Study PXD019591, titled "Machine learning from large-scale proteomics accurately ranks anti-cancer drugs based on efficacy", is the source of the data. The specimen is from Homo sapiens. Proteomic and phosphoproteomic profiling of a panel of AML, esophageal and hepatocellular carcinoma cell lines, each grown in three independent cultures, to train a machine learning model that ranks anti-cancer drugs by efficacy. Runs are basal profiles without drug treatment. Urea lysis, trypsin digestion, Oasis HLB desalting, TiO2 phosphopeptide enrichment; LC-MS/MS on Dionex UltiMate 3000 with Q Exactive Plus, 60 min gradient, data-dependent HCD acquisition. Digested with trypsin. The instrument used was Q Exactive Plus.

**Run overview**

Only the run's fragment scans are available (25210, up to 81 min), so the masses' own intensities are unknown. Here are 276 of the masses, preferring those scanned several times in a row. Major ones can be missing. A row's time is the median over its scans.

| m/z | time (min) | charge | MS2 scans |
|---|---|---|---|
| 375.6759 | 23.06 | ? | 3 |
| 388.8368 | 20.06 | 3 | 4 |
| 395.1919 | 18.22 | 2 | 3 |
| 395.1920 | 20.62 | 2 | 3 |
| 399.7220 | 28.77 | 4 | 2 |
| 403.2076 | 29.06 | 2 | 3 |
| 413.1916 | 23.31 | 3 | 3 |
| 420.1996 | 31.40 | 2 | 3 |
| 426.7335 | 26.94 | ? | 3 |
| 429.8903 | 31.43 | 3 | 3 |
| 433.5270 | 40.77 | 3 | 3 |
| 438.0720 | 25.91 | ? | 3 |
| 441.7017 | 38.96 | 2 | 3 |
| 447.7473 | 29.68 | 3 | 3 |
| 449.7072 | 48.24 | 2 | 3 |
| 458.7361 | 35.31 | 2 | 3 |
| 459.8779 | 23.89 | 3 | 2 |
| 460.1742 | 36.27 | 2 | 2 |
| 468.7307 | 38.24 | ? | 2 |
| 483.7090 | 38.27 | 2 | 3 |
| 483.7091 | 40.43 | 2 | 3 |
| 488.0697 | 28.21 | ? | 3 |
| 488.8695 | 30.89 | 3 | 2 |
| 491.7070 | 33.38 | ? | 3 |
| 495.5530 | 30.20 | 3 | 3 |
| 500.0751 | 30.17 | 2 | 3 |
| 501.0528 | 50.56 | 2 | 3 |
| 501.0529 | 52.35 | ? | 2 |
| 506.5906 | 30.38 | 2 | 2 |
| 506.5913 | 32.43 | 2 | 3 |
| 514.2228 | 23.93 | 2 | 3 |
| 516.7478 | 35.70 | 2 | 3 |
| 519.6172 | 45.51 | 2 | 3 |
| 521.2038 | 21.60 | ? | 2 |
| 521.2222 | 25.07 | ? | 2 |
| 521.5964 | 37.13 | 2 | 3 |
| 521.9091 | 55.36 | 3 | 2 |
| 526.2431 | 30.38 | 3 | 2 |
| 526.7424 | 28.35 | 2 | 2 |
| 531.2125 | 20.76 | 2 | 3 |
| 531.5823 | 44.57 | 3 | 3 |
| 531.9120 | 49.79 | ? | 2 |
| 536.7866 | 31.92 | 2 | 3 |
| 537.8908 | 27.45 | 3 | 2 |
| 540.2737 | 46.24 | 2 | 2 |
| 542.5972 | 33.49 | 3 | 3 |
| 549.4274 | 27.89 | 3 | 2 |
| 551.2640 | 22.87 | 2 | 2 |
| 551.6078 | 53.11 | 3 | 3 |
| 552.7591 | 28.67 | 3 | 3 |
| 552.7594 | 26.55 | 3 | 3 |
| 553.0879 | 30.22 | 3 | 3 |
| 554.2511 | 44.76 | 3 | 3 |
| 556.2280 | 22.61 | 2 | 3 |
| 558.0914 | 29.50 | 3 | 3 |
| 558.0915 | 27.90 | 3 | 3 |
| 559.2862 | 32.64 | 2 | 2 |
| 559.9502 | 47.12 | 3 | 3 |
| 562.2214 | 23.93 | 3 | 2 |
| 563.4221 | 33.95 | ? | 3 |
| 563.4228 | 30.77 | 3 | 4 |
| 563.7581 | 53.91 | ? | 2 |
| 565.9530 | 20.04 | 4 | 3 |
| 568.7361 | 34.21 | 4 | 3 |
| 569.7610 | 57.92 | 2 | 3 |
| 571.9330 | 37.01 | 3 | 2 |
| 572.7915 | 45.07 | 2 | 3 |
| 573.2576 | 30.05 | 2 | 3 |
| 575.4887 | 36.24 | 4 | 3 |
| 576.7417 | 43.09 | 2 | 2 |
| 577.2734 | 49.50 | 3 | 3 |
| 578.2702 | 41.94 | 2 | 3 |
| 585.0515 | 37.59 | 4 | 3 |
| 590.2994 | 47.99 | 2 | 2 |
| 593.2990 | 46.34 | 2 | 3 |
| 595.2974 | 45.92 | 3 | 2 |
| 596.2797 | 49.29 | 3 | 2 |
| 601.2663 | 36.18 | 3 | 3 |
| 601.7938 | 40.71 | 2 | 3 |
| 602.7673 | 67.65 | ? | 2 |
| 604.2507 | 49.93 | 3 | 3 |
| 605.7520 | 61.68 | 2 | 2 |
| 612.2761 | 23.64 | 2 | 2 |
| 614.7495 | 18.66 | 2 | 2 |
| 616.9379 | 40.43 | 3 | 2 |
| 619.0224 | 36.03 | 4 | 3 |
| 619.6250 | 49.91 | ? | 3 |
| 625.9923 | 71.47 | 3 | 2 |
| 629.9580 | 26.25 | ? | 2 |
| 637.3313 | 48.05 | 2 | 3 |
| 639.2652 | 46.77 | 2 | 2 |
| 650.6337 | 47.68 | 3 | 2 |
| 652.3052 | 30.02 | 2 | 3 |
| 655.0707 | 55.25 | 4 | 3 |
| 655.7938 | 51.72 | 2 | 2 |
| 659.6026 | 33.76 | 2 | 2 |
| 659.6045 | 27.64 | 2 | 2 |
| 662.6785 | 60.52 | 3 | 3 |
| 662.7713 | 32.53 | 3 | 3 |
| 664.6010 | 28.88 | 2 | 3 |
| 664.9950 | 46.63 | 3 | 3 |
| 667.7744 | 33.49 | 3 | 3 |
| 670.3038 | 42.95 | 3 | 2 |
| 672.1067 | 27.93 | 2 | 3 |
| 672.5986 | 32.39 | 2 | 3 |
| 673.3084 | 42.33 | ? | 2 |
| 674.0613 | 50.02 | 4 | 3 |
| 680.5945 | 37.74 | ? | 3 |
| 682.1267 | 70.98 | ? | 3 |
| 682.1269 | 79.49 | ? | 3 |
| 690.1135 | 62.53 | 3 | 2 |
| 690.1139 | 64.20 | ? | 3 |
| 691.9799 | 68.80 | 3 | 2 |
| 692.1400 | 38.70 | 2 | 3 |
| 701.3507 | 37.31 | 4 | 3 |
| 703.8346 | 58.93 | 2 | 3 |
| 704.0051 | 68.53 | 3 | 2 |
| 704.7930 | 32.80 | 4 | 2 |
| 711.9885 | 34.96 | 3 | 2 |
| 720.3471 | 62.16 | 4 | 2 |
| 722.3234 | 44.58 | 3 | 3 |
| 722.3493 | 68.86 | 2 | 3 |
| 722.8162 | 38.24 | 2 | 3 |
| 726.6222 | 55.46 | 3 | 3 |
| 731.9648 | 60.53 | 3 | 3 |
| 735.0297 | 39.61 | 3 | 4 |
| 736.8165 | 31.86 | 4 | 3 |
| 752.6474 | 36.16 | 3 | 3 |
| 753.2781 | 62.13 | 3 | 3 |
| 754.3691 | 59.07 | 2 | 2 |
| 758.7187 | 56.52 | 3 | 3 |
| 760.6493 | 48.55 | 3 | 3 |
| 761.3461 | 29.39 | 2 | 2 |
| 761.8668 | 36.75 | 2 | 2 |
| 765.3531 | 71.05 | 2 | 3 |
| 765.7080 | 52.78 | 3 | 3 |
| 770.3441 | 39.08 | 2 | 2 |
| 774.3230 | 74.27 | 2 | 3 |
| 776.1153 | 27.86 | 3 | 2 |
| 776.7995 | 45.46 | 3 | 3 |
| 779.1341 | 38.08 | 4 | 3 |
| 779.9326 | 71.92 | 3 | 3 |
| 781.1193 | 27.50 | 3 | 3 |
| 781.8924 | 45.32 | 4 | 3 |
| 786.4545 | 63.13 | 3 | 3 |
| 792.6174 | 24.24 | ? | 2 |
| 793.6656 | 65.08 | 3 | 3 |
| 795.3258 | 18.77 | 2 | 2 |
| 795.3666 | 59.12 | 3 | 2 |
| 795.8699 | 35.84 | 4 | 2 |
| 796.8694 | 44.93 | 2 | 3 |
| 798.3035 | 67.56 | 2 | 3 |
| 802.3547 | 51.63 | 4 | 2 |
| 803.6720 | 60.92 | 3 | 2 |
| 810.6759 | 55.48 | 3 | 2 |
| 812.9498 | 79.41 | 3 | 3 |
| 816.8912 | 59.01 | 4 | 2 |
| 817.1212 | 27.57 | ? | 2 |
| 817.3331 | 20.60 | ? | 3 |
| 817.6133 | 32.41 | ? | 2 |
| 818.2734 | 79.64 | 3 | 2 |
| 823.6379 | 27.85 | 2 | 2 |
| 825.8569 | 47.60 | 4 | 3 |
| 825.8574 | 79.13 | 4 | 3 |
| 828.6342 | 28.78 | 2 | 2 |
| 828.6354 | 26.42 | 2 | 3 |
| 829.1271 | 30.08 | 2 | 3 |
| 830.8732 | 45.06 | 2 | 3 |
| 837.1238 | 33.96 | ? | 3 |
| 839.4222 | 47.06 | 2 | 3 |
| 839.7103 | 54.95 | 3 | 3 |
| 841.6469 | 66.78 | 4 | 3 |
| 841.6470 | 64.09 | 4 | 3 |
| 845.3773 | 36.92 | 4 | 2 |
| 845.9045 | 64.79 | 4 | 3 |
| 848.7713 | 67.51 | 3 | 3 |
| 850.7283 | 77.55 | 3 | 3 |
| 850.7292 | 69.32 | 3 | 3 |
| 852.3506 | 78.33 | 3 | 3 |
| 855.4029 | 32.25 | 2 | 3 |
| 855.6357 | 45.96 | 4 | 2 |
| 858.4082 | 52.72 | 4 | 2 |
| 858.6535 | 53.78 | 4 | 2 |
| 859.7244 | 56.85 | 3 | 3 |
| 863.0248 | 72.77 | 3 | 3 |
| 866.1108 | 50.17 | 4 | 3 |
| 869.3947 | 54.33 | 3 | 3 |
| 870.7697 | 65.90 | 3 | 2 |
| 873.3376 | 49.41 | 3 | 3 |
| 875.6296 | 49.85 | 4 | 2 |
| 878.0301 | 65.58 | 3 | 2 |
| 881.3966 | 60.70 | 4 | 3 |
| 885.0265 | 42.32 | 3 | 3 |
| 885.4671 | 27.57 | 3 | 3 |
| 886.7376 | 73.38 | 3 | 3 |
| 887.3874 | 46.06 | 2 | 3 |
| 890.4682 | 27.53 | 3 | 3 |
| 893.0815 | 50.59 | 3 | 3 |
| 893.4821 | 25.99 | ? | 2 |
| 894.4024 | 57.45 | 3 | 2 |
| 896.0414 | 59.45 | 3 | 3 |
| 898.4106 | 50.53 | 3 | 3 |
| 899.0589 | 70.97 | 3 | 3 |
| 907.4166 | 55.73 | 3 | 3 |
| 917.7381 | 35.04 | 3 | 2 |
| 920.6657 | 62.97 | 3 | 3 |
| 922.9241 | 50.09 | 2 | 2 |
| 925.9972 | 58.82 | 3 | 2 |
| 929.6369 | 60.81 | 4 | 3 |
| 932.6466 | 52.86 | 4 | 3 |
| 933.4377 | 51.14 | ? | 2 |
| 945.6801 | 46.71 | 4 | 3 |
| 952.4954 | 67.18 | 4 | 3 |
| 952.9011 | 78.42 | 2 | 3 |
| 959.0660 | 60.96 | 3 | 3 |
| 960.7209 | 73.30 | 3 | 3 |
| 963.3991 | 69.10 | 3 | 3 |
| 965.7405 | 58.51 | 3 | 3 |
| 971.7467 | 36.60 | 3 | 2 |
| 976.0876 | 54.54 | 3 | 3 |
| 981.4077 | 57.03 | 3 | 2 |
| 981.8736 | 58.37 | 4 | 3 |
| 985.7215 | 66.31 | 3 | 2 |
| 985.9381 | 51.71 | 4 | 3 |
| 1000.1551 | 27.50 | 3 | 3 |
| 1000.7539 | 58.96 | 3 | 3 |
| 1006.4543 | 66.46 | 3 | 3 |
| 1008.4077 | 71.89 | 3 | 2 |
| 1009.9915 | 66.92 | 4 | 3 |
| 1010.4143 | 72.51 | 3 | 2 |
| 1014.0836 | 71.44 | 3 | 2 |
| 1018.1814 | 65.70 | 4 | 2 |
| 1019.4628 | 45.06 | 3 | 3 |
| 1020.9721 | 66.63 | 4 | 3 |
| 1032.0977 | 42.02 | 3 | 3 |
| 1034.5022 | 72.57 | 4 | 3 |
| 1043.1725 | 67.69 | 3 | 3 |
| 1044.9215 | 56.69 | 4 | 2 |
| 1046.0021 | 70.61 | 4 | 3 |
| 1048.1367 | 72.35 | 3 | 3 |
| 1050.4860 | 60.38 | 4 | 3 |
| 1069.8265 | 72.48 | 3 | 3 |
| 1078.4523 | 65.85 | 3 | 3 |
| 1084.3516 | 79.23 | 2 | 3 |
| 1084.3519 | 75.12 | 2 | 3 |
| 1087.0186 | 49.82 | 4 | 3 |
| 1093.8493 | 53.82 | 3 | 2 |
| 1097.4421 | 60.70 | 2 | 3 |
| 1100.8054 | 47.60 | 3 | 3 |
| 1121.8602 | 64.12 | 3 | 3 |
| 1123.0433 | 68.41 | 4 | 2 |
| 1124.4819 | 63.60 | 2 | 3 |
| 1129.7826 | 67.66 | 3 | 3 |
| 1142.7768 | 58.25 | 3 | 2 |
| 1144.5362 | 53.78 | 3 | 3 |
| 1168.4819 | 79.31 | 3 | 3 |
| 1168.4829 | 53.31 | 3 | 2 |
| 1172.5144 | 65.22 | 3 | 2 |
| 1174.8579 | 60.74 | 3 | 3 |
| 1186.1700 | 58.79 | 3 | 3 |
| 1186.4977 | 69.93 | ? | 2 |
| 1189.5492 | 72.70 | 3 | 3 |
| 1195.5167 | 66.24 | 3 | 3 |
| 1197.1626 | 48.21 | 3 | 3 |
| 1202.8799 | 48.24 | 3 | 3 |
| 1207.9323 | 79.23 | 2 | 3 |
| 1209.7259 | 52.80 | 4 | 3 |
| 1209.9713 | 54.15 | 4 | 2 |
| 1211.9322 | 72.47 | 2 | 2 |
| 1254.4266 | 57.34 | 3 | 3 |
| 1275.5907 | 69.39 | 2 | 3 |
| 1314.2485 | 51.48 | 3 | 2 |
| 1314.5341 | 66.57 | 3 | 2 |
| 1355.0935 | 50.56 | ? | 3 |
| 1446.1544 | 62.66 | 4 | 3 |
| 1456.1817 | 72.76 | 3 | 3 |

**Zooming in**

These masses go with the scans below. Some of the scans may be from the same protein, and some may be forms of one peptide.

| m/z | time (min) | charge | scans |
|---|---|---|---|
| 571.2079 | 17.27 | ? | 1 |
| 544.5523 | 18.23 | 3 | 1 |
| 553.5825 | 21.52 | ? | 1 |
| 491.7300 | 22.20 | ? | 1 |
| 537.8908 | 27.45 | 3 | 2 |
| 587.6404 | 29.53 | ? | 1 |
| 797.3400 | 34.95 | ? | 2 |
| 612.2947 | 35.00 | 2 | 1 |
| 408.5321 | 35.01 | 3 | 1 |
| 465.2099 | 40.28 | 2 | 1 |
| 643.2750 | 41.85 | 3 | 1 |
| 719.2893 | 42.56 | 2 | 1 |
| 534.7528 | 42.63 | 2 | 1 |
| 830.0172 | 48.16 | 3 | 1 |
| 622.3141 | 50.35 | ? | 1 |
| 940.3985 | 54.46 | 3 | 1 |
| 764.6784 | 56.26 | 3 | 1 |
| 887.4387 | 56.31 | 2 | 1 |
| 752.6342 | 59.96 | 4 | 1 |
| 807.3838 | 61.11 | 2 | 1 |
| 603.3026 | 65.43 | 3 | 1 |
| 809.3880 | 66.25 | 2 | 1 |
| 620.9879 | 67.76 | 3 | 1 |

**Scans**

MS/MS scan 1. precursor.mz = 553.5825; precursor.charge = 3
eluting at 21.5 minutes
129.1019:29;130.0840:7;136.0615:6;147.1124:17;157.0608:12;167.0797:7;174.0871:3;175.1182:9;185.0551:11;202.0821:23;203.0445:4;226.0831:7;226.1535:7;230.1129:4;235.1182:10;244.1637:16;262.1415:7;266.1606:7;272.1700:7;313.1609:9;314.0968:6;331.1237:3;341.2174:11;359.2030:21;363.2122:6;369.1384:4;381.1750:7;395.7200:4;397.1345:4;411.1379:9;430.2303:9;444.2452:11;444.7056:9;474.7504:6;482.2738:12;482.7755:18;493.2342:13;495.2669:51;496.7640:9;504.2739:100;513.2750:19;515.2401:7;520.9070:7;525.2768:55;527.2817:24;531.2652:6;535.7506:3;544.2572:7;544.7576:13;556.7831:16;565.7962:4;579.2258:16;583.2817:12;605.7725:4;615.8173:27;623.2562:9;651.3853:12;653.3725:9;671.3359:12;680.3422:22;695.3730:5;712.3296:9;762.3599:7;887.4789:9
Peptide call: SNETQNPHKPS(ph)PSR, near certain, 98%
Ion assignments: y5-H3PO4 (525.28); y11-H3PO4^2 (615.82); b2 (202.08); y12-H3PO4^2 (680.34); y3 (359.20); y8^2 (493.23); b2-NH3 (185.06); y8-H3PO4^2 (444.25); y6-H3PO4 (653.37); y8-H3PO4 (887.48); y5 (623.26); y1 (175.12); y7^2 (444.71); internal PHK (363.21); b3-NH3 (314.10); y10-NH3^2 (605.77); y7-H3PO4^2 (395.72); b3 (331.12); a2 (174.09)

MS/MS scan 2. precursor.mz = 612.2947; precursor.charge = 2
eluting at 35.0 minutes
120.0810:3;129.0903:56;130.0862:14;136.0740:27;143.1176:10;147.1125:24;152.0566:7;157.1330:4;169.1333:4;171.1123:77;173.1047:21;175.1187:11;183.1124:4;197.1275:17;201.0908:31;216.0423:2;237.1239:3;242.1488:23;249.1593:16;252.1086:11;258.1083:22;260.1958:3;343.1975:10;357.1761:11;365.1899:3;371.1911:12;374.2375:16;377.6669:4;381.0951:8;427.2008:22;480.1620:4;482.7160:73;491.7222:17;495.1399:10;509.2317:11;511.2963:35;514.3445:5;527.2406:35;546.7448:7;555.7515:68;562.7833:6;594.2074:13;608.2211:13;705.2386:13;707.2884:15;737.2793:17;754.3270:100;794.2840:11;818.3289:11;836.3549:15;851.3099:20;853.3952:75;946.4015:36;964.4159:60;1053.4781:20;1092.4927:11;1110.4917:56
Peptide call: IGAEVY(ph)HNLK, near certain, 99%
Ion assignments: y5 (754.33); b2 (171.11); y6 (853.40); y7-H2O^2 (482.72); y9^2 (555.75); y9 (1110.49); y4 (511.30); y8^2 (527.24); immonium Y (136.07); y1 (147.11); b3 (242.15); internal GAE (258.11); y6^2 (427.20); y8 (1053.48); y7^2 (491.72); y3 (374.24); y1-NH3 (130.09); internal Y(ph)HNL (608.22); internal VY(ph)HN (594.21); b4 (371.19); y9-H2O (1092.49); internal HN (252.11); internal GAEV (357.18); a2 (143.12); internal Y(ph)HN (495.14); a4 (343.20); internal Y(ph)H (381.10); y9-H2O^2 (546.74); internal VY(ph)H (480.16); y5^2 (377.67); y2 (260.20); internal HNL (365.19); immonium Y(ph) (216.04)

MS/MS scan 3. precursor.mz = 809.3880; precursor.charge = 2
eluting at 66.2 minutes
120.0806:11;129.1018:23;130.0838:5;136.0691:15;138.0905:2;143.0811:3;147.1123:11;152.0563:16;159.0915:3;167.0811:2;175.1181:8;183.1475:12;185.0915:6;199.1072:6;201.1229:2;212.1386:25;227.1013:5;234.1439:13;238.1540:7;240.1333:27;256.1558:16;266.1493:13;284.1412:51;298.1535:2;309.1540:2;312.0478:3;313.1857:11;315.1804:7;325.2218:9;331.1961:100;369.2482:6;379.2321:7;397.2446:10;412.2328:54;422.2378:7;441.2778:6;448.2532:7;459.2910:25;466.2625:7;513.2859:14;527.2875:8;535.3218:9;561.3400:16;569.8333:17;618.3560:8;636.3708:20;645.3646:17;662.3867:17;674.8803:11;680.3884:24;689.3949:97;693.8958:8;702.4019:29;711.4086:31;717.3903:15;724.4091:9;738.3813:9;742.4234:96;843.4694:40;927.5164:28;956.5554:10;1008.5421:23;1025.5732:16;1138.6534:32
Peptide call: TS(ph)IIS(ph)LTPWKPSK, toss-up, 55%; alternatively T(ph)SIIS(ph)LTPWKPSK, toss-up, 40%
Ion assignments (best match): y3 (331.20); y6 (742.42); internal PWK (412.23); y7 (843.47); y10-H3PO4 (1138.65); y4 (459.29); y1-H2O (129.10); y5 (645.36); y10-H3PO4^2 (569.83); y9-H3PO4 (1025.57); y9-H3PO4^2 (513.29); y2 (234.14); y3-H2O (313.19); y1 (147.11); y8 (956.56); b4-H3PO4 (397.24); y6-H2O (724.41); y7^2 (422.24); y4-H2O (441.28); y1-NH3 (130.08); immonium W (159.09)

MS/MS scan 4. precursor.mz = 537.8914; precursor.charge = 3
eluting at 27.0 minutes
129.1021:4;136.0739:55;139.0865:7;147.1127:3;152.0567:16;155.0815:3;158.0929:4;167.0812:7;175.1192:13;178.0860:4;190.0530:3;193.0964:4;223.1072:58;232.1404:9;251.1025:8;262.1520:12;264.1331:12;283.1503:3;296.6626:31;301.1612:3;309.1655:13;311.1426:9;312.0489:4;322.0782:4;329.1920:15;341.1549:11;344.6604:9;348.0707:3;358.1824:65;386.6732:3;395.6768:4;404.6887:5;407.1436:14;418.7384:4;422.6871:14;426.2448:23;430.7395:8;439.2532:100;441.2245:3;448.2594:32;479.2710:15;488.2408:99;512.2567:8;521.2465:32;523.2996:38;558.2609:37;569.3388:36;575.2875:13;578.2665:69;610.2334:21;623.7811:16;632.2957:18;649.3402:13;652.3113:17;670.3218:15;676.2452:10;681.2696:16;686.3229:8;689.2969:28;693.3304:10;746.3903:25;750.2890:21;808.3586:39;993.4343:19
Peptide call: RGSS(ph)AAASPGS(ph)PPPGR, very likely, 90%; alternatively RGS(ph)SAAASPGS(ph)PPPGR, long shot, 5%
Ion assignments (best match): y5 (523.30); y6-H3PO4^2 (296.66); y8-H3PO4 (746.39); y4 (426.24); b8-H2O (750.29); b6 (610.23); b7 (681.27); b8-H3PO4 (670.32); y3 (329.19); y8^2 (422.69); y7-H3PO4 (649.34); y1 (175.12); y5^2 (262.15); y2 (232.14); b6-H3PO4 (512.26); y1-NH3 (158.09); internal PGS(ph) (322.08); b3-H2O (283.15); b3 (301.16)

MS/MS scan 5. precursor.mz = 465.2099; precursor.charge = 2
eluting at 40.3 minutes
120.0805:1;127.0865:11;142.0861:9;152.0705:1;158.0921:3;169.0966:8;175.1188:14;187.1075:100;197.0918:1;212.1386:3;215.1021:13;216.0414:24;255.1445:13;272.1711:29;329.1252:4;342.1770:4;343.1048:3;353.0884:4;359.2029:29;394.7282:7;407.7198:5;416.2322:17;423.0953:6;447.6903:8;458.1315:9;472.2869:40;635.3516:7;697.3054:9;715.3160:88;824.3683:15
Peptide call: DVY(ph)LSPR, near certain, 99%
Ion assignments: a2 (187.11); y5 (715.32); y4 (472.29); y2 (272.17); y3 (359.20); immonium Y(ph) (216.04); y1 (175.12); y2-NH3 (255.14); b2 (215.10); y5-H2O (697.31); b3 (458.13); y3-NH3 (342.18); y1-NH3 (158.09); internal VY(ph) (343.10); b2-H2O (197.09)

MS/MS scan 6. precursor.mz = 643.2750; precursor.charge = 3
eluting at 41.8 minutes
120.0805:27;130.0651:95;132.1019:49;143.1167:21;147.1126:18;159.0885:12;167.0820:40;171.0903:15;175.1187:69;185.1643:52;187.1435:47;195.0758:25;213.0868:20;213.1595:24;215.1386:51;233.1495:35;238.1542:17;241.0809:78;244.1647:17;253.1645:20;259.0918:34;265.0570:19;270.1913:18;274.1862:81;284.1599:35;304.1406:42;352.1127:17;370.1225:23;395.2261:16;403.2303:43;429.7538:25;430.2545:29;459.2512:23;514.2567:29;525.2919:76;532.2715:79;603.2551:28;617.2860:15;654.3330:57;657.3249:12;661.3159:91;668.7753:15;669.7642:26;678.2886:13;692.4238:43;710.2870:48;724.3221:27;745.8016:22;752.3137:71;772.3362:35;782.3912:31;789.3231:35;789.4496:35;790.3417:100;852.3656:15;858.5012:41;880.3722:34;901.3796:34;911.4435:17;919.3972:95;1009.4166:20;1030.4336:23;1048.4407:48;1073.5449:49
Peptide call: LRS(ph)WEQEEEEEEVR, near certain, 99%
Ion assignments: y7 (919.40); y5 (661.32); y2 (274.19); y4 (532.27); internal EE-H2O (241.08); b4-H3PO4 (525.29); b5 (752.31); y1 (175.12); b5-H3PO4 (654.33); y8 (1048.44); y3 (403.23); y6-H2O (772.34); y7-H2O (901.38); b6 (880.37); internal EE (259.09); b6-H3PO4 (782.39); y4-H2O (514.26); y8-H2O (1030.43); b7 (1009.42); b2-NH3 (253.16); b2 (270.19); b7-H3PO4 (911.44)

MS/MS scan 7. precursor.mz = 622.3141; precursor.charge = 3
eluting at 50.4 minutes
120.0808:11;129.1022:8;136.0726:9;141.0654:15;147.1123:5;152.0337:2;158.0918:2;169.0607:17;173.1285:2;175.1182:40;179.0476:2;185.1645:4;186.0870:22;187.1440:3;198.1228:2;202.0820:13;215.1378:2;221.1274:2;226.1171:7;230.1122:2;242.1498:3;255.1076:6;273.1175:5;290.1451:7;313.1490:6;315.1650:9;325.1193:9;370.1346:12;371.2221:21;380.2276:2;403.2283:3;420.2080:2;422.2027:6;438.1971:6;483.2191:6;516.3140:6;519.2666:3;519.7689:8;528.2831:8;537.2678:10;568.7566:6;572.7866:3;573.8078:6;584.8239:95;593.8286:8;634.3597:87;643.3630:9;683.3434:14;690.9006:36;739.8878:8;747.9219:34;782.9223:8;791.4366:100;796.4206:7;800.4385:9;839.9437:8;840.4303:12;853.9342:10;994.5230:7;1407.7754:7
Peptide call: ANSNLVLQADRS(ph)LIDR, near certain, 99%
Ion assignments: y14-H3PO4^2 (791.44); y10-H3PO4^2 (584.82); y11-H3PO4^2 (634.36); y1 (175.12); y12-H3PO4^2 (690.90); y13-H3PO4^2 (747.92); b2 (186.09); y6-H3PO4^2 (371.22); b2-NH3 (169.06); y11^2 (683.34); internal NS (202.08); b4-NH3 (370.13); y14^2 (840.43); internal SNL (315.17); y9-H3PO4^2 (528.28); y12^2 (739.89); y2 (290.15); y9-NH3^2 (568.76); b3-H2O (255.11); y4 (516.31); b5-NH3 (483.22); b3 (273.12); y3 (403.23); internal LQ (242.15); a2 (158.09); y6^2 (420.21)

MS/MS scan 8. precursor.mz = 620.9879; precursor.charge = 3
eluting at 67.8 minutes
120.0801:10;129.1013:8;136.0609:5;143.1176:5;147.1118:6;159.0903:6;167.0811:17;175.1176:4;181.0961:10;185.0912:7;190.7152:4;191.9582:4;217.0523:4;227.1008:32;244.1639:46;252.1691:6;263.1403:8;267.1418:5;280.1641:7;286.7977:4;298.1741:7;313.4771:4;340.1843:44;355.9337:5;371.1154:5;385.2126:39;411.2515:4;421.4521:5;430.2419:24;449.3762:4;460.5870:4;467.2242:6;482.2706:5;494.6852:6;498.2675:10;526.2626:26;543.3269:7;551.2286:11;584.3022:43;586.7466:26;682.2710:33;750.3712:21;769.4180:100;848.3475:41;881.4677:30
Peptide call: KSGS(ph)ELPSILPEIWPK, toss-up, 45%; alternatively KS(ph)GSELPSILPEIWPK, toss-up, 45%
Ion assignments (best match): y6 (769.42); y2 (244.16); internal ELP (340.18); b6-H3PO4 (584.30); b8-H2O (848.35); y6^2 (385.21); b6 (682.27); internal PE (227.10); b9-H3PO4 (881.47); internal PEIW (526.26); y3 (430.24); internal PS-H2O (167.08); y1-H2O (129.10); internal LPS-H2O (280.16); internal PS (185.09); internal LPS (298.17); y4 (543.33); y1 (147.11); immonium W (159.09)

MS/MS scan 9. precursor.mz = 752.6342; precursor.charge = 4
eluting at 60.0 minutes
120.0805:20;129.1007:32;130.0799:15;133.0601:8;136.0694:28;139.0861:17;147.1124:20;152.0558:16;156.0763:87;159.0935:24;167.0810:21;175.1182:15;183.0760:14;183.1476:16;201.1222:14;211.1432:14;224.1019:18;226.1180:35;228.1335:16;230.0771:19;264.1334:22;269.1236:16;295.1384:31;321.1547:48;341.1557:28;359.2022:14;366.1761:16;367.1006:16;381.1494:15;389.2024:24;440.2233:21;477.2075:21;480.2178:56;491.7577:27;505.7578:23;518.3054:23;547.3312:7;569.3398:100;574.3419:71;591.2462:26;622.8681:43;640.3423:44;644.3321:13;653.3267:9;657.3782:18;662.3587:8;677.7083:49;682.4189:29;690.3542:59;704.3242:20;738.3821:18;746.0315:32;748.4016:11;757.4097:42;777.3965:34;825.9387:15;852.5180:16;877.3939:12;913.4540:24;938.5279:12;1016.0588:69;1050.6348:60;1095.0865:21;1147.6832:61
Peptide call: QAS(ph)PQNLGTPGLLHPQTSPLLHSLVGQH, very likely, 90%
Ion assignments: y1 (156.08); y19^2 (1016.06); y19^3 (677.71); y6 (640.34); y14^2 (757.41); y7 (777.40); y3 (341.16); y7^2 (389.20); internal PGLLH (518.31); y4 (440.22); y21^2 (1095.09); b4-H3PO4 (366.18); b3 (367.10); b3-H3PO4 (269.12); y15^2 (825.94); b2-NH3 (183.08); y14-H2O^2 (748.40)

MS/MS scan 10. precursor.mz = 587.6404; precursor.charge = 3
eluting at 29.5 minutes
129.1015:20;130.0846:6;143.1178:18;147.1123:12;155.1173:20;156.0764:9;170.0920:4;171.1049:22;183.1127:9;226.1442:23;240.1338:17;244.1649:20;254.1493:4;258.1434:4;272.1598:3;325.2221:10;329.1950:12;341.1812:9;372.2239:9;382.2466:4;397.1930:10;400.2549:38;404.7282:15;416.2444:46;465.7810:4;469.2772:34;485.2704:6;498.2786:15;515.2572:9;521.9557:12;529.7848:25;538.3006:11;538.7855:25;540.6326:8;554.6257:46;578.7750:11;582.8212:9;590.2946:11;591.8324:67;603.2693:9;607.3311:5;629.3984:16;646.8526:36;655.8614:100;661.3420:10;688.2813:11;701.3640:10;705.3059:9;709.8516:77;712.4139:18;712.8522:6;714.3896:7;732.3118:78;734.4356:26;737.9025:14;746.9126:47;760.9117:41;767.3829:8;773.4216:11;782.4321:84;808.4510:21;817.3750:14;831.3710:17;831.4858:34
Peptide call: VAS(ph)IQGRPQDTKPGVK, near certain, 99%
Ion assignments: y12^2 (655.86); y15-H3PO4^2 (782.43); y11^2 (591.83); y14-H3PO4^2 (746.91); y4 (400.25); y12-H2O^2 (646.85); y1-H2O (129.10); a2 (143.12); b3-H3PO4 (240.13); y6 (629.40); y1 (147.11); b6-H3PO4 (538.30); y11-H2O^2 (582.82); y1-NH3 (130.08); y9^2 (485.27); internal PGV (254.15); y4-H2O (382.25)

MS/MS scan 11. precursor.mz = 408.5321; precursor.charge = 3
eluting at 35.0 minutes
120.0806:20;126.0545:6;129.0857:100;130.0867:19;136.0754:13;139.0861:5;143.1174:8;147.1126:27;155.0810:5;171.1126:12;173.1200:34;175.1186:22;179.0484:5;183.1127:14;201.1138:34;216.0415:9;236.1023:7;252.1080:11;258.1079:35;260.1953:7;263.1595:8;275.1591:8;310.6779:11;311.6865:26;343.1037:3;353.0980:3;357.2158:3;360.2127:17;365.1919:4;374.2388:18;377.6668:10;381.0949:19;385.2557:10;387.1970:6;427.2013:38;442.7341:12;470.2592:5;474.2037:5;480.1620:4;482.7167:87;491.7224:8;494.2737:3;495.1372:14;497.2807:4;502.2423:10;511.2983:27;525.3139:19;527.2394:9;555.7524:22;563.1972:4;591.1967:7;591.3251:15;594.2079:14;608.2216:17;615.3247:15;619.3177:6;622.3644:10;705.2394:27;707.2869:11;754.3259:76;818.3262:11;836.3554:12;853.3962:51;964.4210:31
The same neutral mass as scan 2, at another charge and at about the same time. Recurring here: that scan's y4, y5, y5^2, y6, y6^2, y7^2, y8^2 and y9^2.
Peptide call: IGAEVY(ph)HNLK, near certain, 99%
Ion assignments: y7-H2O^2 (482.72); y5 (754.33); y6 (853.40); y6^2 (427.20); internal GAE (258.11); y7-H2O (964.42); y1 (147.11); y4 (511.30); y9^2 (555.75); internal Y(ph)H (381.09); y1-NH3 (130.09); y3 (374.24); internal Y(ph)HNL (608.22); internal VY(ph)HN (594.21); internal Y(ph)HN (495.14); immonium Y (136.08); b2 (171.11); internal HN (252.11); y5^2 (377.67); immonium Y(ph) (216.04); y8^2 (527.24); y7^2 (491.72); a2 (143.12); y2 (260.20); b5 (470.26); internal VY(ph)H (480.16); internal HNL (365.19); internal Y(ph)H-CO (353.10); internal VY(ph) (343.10); y4-NH3 (494.27); y3-NH3 (357.22)

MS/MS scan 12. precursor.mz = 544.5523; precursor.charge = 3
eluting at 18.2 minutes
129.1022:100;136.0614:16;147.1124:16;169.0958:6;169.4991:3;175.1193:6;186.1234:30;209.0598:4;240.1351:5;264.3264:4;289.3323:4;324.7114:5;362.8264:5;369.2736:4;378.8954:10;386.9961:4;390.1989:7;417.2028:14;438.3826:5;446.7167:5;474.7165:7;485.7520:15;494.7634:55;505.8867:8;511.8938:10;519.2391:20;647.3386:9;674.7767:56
Peptide call: GKS(ph)DSEDGEKENEK, toss-up, 55%; alternatively GKSDS(ph)EDGEKENEK, toss-up, 45%
Ion assignments (best match): y1-H2O (129.10); y12-H3PO4^2 (674.78); b2 (186.12); y4 (519.24); y1 (147.11); y7^2 (417.20); precursor-H3PO4^3 (511.89); y5 (647.34); y8^2 (474.72); y3 (390.20); b2-NH3 (169.10)

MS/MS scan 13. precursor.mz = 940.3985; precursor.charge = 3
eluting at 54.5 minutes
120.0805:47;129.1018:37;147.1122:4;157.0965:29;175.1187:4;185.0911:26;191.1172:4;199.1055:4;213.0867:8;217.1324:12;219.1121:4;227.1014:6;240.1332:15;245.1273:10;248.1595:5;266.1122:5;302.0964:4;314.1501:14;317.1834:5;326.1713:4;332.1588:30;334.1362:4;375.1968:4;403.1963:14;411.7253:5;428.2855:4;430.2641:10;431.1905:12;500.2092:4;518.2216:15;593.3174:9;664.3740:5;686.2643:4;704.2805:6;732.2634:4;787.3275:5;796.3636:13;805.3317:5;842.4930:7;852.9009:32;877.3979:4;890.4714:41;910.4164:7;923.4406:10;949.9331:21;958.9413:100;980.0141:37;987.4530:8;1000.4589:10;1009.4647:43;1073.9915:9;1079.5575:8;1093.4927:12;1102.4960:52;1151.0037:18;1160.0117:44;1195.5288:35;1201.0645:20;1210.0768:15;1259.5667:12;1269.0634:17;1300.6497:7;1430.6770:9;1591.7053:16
Peptide call: SPFADGETPDIC(cam)MDNIRENEIS(ph)TK, near certain, 98%
Ion assignments: y16-H3PO4^2 (958.94); y19-H3PO4^2 (1102.50); immonium F (120.08); y20-H3PO4^2 (1160.01); y17-H3PO4^2 (1009.46); y1-H2O (129.10); y21-H3PO4^2 (1195.53); y14-H3PO4^2 (852.90); b3 (332.16); a2 (157.10); b2 (185.09); y22-H3PO4^2 (1269.06); y13-H3PO4 (1591.71); b5 (518.22); b4 (403.20); b3-H2O (314.15); y13-H3PO4^2 (796.36); internal PFAD (431.19); internal PF-CO (217.13); y4-H3PO4 (430.26); internal PF (245.13); y18-H3PO4^2 (1073.99); y10-H3PO4^2 (593.32); internal PD (213.09); y11-H3PO4 (1300.65); y15-H3PO4^2 (910.42); b7 (704.28); y3-H3PO4 (317.18); b8-H2O (787.33); b8 (805.33); y2 (248.16); internal FA-CO (191.12); y1 (147.11); internal FA (219.11); internal PDIC(cam)MD (732.26); b5-H2O (500.21); internal DGE (302.10); internal PDI (326.17); internal FAD (334.14); internal TP (199.11)

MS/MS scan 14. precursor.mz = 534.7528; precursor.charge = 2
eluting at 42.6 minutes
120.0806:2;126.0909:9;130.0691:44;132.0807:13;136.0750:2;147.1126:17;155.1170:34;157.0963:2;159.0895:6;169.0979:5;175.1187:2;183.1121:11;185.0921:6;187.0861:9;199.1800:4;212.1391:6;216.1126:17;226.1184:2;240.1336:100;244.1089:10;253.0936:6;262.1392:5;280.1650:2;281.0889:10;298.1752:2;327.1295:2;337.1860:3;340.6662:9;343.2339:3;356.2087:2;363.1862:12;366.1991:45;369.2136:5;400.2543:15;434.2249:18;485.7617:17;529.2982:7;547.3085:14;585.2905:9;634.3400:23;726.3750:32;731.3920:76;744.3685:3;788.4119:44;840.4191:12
Peptide call: S(ph)LGPSLATDK, near certain, 99%
Ion assignments: b3-H3PO4 (240.13); y7 (731.39); y7^2 (366.20); y8 (788.41); y6 (634.34); y4 (434.22); precursor-H3PO4^2 (485.76); y1 (147.11); y5 (547.31); y3 (363.19); b2-H3PO4 (183.11); b2 (281.09); internal PSLATD (585.29); y5-H2O (529.30); a2 (253.09); internal PS (185.09); y2 (262.14); internal PSLA (369.21); b4-H3PO4 (337.19); internal PSL-H2O (280.17); internal PSL (298.18); internal PS-CO (157.10)

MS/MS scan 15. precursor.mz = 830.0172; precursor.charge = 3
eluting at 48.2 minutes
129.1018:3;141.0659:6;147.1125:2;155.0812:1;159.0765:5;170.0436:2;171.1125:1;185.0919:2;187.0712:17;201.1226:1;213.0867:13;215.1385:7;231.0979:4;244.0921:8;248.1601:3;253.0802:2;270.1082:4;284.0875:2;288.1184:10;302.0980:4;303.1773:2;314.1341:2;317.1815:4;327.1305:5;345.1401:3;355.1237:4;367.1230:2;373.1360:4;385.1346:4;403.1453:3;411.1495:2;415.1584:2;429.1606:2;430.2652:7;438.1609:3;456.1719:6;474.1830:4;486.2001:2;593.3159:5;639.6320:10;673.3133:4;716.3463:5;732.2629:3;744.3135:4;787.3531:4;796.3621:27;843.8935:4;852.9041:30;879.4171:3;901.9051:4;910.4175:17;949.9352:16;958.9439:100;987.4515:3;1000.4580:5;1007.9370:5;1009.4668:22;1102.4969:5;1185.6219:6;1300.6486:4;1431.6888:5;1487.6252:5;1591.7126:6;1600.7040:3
Compared with scan 13, the neutral mass is about 331.14 Da lighter. The peaks in common include that scan's y1 and y2. Moved by the same mass: scan 13's b5 to 187.07 (b2 here), b7 to 373.14 (b4 here), b8 to 474.18 (b5 here).
Peptide call: ADGETPDIC(cam)MDNIRENEIS(ph)TK, very likely, 95%
Ion assignments: y16-H3PO4^2 (958.94); y14-H3PO4^2 (852.90); y13-H3PO4^2 (796.36); y17-H3PO4^2 (1009.47); b2 (187.07); y15-H3PO4^2 (910.42); internal PD (213.09); internal GET (288.12); b3 (244.09); y4-H3PO4 (430.27); y10-H3PO4 (1185.62); y13-H3PO4 (1591.71); b5-H2O (456.17); y12-H3PO4^2 (716.35); y16^2 (1007.94); y12-H3PO4 (1431.69); y19-H3PO4^2 (1102.50); y10-H3PO4^2 (593.32); a2 (159.08); internal DGE (302.10); y11-H3PO4 (1300.65); b4-H2O (355.12); b4 (373.14); internal GET-H2O (270.11); b5 (474.18); internal ET (231.10); y3-H3PO4 (317.18); y1-H2O (129.10); a4 (345.14); y2 (248.16); internal DGET (403.15); internal TPD (314.13); internal DGE-H2O (284.09); internal PD-CO (185.09); internal PDIC(cam) (486.20); y1 (147.11); y3 (415.16)

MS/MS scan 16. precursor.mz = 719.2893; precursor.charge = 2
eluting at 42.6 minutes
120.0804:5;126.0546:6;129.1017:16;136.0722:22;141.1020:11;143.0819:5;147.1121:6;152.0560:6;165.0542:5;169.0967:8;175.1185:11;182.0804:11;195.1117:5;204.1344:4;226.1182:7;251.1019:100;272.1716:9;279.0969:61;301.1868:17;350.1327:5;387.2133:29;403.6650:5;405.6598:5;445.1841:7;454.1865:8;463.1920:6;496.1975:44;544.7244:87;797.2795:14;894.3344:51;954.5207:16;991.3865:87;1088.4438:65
Peptide call: DYAPPPRDY(ph)TY, very likely, 85%; alternatively DYAPPPRDYTY(ph), long shot, 10%
Ion assignments (best match): a2 (251.10); y7 (991.39); y8^2 (544.72); y8 (1088.44); b2 (279.10); y6 (894.33); y7^2 (496.20); y5 (797.28); internal AP-CO (141.10); y1 (182.08); internal AP (169.10); b3 (350.13); internal PP (195.11)

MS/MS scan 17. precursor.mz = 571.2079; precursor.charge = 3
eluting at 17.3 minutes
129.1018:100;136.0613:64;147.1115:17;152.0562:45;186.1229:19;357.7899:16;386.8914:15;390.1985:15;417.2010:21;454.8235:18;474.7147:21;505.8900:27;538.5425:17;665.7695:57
Peptide call: GKS(ph)DS(ph)EDGEKENEK, very likely, 90%
Ion assignments: y1-H2O (129.10); y7^2 (417.20); y8^2 (474.71); b2 (186.12); y1 (147.11); precursor-H3PO4^3 (538.54); y3 (390.20)

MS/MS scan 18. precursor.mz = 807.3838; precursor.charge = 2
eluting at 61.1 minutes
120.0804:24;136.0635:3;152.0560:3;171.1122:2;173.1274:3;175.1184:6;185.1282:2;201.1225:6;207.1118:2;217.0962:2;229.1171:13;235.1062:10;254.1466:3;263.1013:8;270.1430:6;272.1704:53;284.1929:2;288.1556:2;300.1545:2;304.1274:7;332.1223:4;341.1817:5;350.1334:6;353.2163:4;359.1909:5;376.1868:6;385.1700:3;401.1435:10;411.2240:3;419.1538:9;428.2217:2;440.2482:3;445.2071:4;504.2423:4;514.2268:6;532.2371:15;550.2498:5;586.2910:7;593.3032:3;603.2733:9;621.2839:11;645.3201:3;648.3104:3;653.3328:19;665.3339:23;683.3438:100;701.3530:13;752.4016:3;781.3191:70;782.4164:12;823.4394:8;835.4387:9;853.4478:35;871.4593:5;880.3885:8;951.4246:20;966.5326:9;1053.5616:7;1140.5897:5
Peptide call: IDFSSIAVPGTSS(ph)PR, very likely, 90%; alternatively IDFSSIAVPGTS(ph)SPR, long shot, 5%
Ion assignments (best match): y7-H3PO4 (683.34); y7 (781.32); y2 (272.17); y9-H3PO4 (853.45); immonium F (120.08); y9 (951.42); b5-H2O (532.24); b2 (229.12); y8-H3PO4 (782.42); internal FS (235.11); y10-H3PO4 (966.53); y8 (880.39); internal DF (263.10); y6-H3PO4 (586.29); y11-H3PO4 (1053.56); a2 (201.12); internal DFS (350.13); internal SSI-H2O (270.14); y1 (175.12); b3 (376.19); internal SSIA (359.19); y12-H3PO4 (1140.59); b5 (550.25); b4-H2O (445.21); internal DFS-H2O (332.12); b6-H2O (645.32); internal VPG (254.15); internal SSI (288.16); y4-H3PO4 (428.22); internal IA (185.13); internal FS-H2O (217.10); internal AV (171.11); internal FS-CO (207.11); internal IAV (284.19)

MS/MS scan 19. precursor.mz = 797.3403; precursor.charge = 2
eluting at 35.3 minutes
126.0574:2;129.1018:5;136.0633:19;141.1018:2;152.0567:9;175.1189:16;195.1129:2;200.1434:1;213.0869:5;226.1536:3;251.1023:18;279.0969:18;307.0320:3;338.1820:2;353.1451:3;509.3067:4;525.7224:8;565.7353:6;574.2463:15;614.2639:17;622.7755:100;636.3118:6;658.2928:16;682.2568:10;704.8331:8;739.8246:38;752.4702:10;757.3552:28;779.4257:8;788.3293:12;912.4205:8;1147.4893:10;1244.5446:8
Against scan 16, this peptide measures about 156.10 Da heavier. The peaks in common include that scan's b2. Shifted by that mass, divided by the ion's charge: scan 16's y1 to 338.18 (y2 here), y7 to 1147.49 (y8 here), y7^2 to 574.25 (y8^2 here), y8 to 1244.54 (y9 here), y8^2 to 622.78 (y9^2 here).
Peptide call: DYAPPPRDY(ph)TYR, very likely, 90%; alternatively DYAPPPRDYTY(ph)R, long shot, 5%
Ion assignments (best match): y9^2 (622.78); y11^2 (739.82); b2 (279.10); a2 (251.10); y9-NH3^2 (614.26); y10^2 (658.29); y1 (175.12); y8^2 (574.25); precursor-H2O^2 (788.33); y4 (682.26); y8 (1147.49); y7^2 (525.72); b8 (912.42); y9 (1244.54); y8-NH3^2 (565.74); y2 (338.18); internal PP (195.11)

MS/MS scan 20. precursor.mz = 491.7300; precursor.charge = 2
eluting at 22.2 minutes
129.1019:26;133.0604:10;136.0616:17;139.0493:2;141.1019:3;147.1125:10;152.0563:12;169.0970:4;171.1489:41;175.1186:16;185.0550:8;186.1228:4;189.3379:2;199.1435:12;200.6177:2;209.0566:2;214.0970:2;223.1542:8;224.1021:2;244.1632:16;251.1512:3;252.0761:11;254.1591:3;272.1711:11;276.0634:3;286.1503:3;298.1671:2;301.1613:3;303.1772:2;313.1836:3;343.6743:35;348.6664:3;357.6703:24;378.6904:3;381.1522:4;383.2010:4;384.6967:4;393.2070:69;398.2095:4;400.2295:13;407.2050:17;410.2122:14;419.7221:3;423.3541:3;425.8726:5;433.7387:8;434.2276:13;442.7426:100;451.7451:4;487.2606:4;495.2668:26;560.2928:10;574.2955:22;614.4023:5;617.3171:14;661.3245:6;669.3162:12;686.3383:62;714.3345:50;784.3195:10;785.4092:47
Peptide call: VVS(ph)GC(cam)RPK, near certain, 99%
Ion assignments: precursor-H3PO4^2 (442.74); y7-H3PO4^2 (393.21); y6-H3PO4 (686.34); y7-H3PO4 (785.41); a2 (171.15); y6-H3PO4^2 (343.67); y1-H2O (129.10); y2 (244.16); y5 (617.32); b2 (199.14); y4 (560.29); y6 (784.32); y1 (147.11); internal RP (254.16)

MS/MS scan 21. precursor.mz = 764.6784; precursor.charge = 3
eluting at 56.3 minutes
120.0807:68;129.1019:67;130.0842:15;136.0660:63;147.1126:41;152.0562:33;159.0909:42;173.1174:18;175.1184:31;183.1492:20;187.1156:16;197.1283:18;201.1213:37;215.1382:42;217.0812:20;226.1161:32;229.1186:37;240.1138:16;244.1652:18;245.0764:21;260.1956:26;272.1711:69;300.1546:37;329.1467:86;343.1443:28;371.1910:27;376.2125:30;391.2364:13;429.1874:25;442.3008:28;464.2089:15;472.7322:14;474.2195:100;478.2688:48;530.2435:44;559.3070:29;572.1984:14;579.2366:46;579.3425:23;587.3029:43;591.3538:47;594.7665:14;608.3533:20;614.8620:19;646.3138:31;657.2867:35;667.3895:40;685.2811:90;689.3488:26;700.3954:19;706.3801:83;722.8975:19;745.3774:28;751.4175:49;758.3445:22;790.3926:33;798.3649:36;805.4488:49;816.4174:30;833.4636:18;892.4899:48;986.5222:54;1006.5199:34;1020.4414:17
Peptide call: (pyro)-QRS(ph)HILEDDENSVDISMLK, near certain, 99%
Ion assignments: b4-H3PO4 (474.22); b5 (685.28); y6 (706.38); y1-H2O (129.10); y7 (805.45); y4 (478.27); y5 (591.35); b9^2 (579.24); b9-H3PO4^2 (530.24); b5-H3PO4 (587.30); y1 (147.11); b6 (798.36); a5 (657.29); y9 (1006.52); b5^2 (343.14); y6-NH3 (689.35); y2 (260.20); b6-H3PO4 (700.40); y1-NH3 (130.08); b7^2 (464.21); b10-H3PO4^2 (594.77); b8-H3PO4^2 (472.73); b4 (572.20); y3 (391.24)

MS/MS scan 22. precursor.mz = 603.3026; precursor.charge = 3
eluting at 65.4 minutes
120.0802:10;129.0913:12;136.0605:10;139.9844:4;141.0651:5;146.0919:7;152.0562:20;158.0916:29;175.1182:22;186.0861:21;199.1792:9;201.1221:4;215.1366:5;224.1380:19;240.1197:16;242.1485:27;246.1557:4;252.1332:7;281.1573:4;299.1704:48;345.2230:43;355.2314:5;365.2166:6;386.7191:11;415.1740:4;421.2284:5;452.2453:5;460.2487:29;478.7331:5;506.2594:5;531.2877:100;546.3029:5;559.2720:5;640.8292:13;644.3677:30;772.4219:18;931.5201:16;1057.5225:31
Peptide call: NALLQLTDS(ph)QIADVAR, likely, 80%; alternatively NALLQLT(ph)DSQIADVAR, long shot, 15%
Ion assignments (best match): y5 (531.29); b3 (299.17); y3 (345.22); y10-H3PO4 (1057.52); y6 (644.37); a2 (158.09); y4 (460.25); internal LQ (242.15); y1 (175.12); b2 (186.09); y7 (772.42); y7^2 (386.72); y8-H3PO4^2 (421.23); internal LLQ (355.23); internal LT (215.14); y2 (246.16); b3-H2O (281.16)

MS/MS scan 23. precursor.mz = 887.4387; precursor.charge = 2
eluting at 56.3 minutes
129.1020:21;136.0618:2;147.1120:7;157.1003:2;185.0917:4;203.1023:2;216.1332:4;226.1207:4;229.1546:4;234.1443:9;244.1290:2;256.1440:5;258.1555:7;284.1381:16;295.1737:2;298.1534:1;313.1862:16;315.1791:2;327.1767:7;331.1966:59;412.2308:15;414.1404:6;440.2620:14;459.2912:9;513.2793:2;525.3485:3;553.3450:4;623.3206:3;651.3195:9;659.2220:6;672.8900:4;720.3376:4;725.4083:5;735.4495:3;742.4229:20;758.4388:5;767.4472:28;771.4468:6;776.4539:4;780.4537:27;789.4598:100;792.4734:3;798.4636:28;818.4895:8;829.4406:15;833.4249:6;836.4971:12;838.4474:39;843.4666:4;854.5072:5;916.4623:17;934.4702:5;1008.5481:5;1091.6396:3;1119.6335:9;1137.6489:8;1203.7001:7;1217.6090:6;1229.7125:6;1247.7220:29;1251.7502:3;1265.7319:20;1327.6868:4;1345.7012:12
Peptide call: RTS(ph)IIS(ph)LTPWKPSK, very likely, 95%
Ion assignments: y3 (331.20); precursor-H3PO4^2 (838.45); y1-H2O (129.10); y6 (742.42); y3-H2O (313.19); internal PWK (412.23); b4-H3PO4 (440.26); b11-H3PO4 (1345.70); y4 (459.29); y2 (234.14); b5 (651.32); y1 (147.11); b3-H3PO4 (327.18); b2 (258.16); b10-H3PO4 (1217.61); b7-H3PO4 (833.42); b8-H3PO4 (934.47); y7 (843.47); b5-H3PO4 (553.35); b6-H3PO4 (720.34); y2-H2O (216.13); y11-H3PO4 (1251.75); internal TPWK (513.28)

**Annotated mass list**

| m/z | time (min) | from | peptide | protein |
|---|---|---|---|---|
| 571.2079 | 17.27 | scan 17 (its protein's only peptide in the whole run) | GKS(ph)DS(ph)EDGEKENEK | AP3B1 (rests on one peptide) |
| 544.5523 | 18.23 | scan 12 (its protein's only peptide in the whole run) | GKS(ph)DSEDGEKENEK (site uncertain) | AP3B1 (rests on one peptide) |
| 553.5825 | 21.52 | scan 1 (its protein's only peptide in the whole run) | SNETQNPHKPS(ph)PSR | PRIMPOL (rests on one peptide) |
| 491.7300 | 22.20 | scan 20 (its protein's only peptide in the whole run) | VVS(ph)GC(cam)RPK | COQ10B (rests on one peptide) |
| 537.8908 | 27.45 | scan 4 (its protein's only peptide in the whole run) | RGSS(ph)AAASPGS(ph)PPPGR (site uncertain) | STK32C (rests on one peptide) |
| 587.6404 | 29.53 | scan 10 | VAS(ph)IQGRPQDTKPGVK | RBM33 |
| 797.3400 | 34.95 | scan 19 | DYAPPPRDY(ph)TYR (site uncertain) | RBMX (or a close relative) |
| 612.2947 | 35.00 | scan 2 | IGAEVY(ph)HNLK | ENO1 |
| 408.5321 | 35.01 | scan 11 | IGAEVY(ph)HNLK | ENO1 |
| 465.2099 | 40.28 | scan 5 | DVY(ph)LSPR | RBMX (or a close relative) |
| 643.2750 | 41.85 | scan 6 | LRS(ph)WEQEEEEEEVR | APOBR |
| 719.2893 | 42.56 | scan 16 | DYAPPPRDY(ph)TY (site uncertain) | RBMX (or a close relative) |
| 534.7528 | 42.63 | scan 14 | S(ph)LGPSLATDK | TMX1 |
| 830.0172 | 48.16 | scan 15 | ADGETPDIC(cam)MDNIRENEIS(ph)TK | EVI2B |
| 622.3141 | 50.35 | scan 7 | ANSNLVLQADRS(ph)LIDR | SNRNP200 |
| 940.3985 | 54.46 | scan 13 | SPFADGETPDIC(cam)MDNIRENEIS(ph)TK | EVI2B |
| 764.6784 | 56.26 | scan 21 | (pyro)-QRS(ph)HILEDDENSVDISMLK | WDHD1 |
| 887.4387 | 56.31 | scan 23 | RTS(ph)IIS(ph)LTPWKPSK | EVI2B |
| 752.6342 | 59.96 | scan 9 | QAS(ph)PQNLGTPGLLHPQTSPLLHSLVGQH | CAD |
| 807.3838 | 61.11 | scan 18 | IDFSSIAVPGTSS(ph)PR (site uncertain) | DDI2 |
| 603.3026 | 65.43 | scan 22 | NALLQLTDS(ph)QIADVAR (site uncertain) | SNRNP200 |
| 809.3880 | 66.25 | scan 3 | TS(ph)IIS(ph)LTPWKPSK (site uncertain) | EVI2B |
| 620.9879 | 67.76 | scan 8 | KSGS(ph)ELPSILPEIWPK (site uncertain) | CDCA5 |

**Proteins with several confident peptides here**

- Scans 3, 13, 15 and 23: 4 peptides of Protein EVI2B (EVI2B, P34910). These scans cover residues 242-279 of its 448 residues.
- Scans 5, 16 and 19: 3 peptides of RNA-binding motif protein, X chromosome (RBMX, P38159). These scans cover residues 204-210 and 233-244 of its 391 residues. Each could also come from a close relative.
- Scans 7 and 22: 2 peptides of U5 small nuclear ribonucleoprotein 200 kDa helicase (SNRNP200, O75643). These scans cover residues 15-30 and 1994-2009 of its 2136 residues.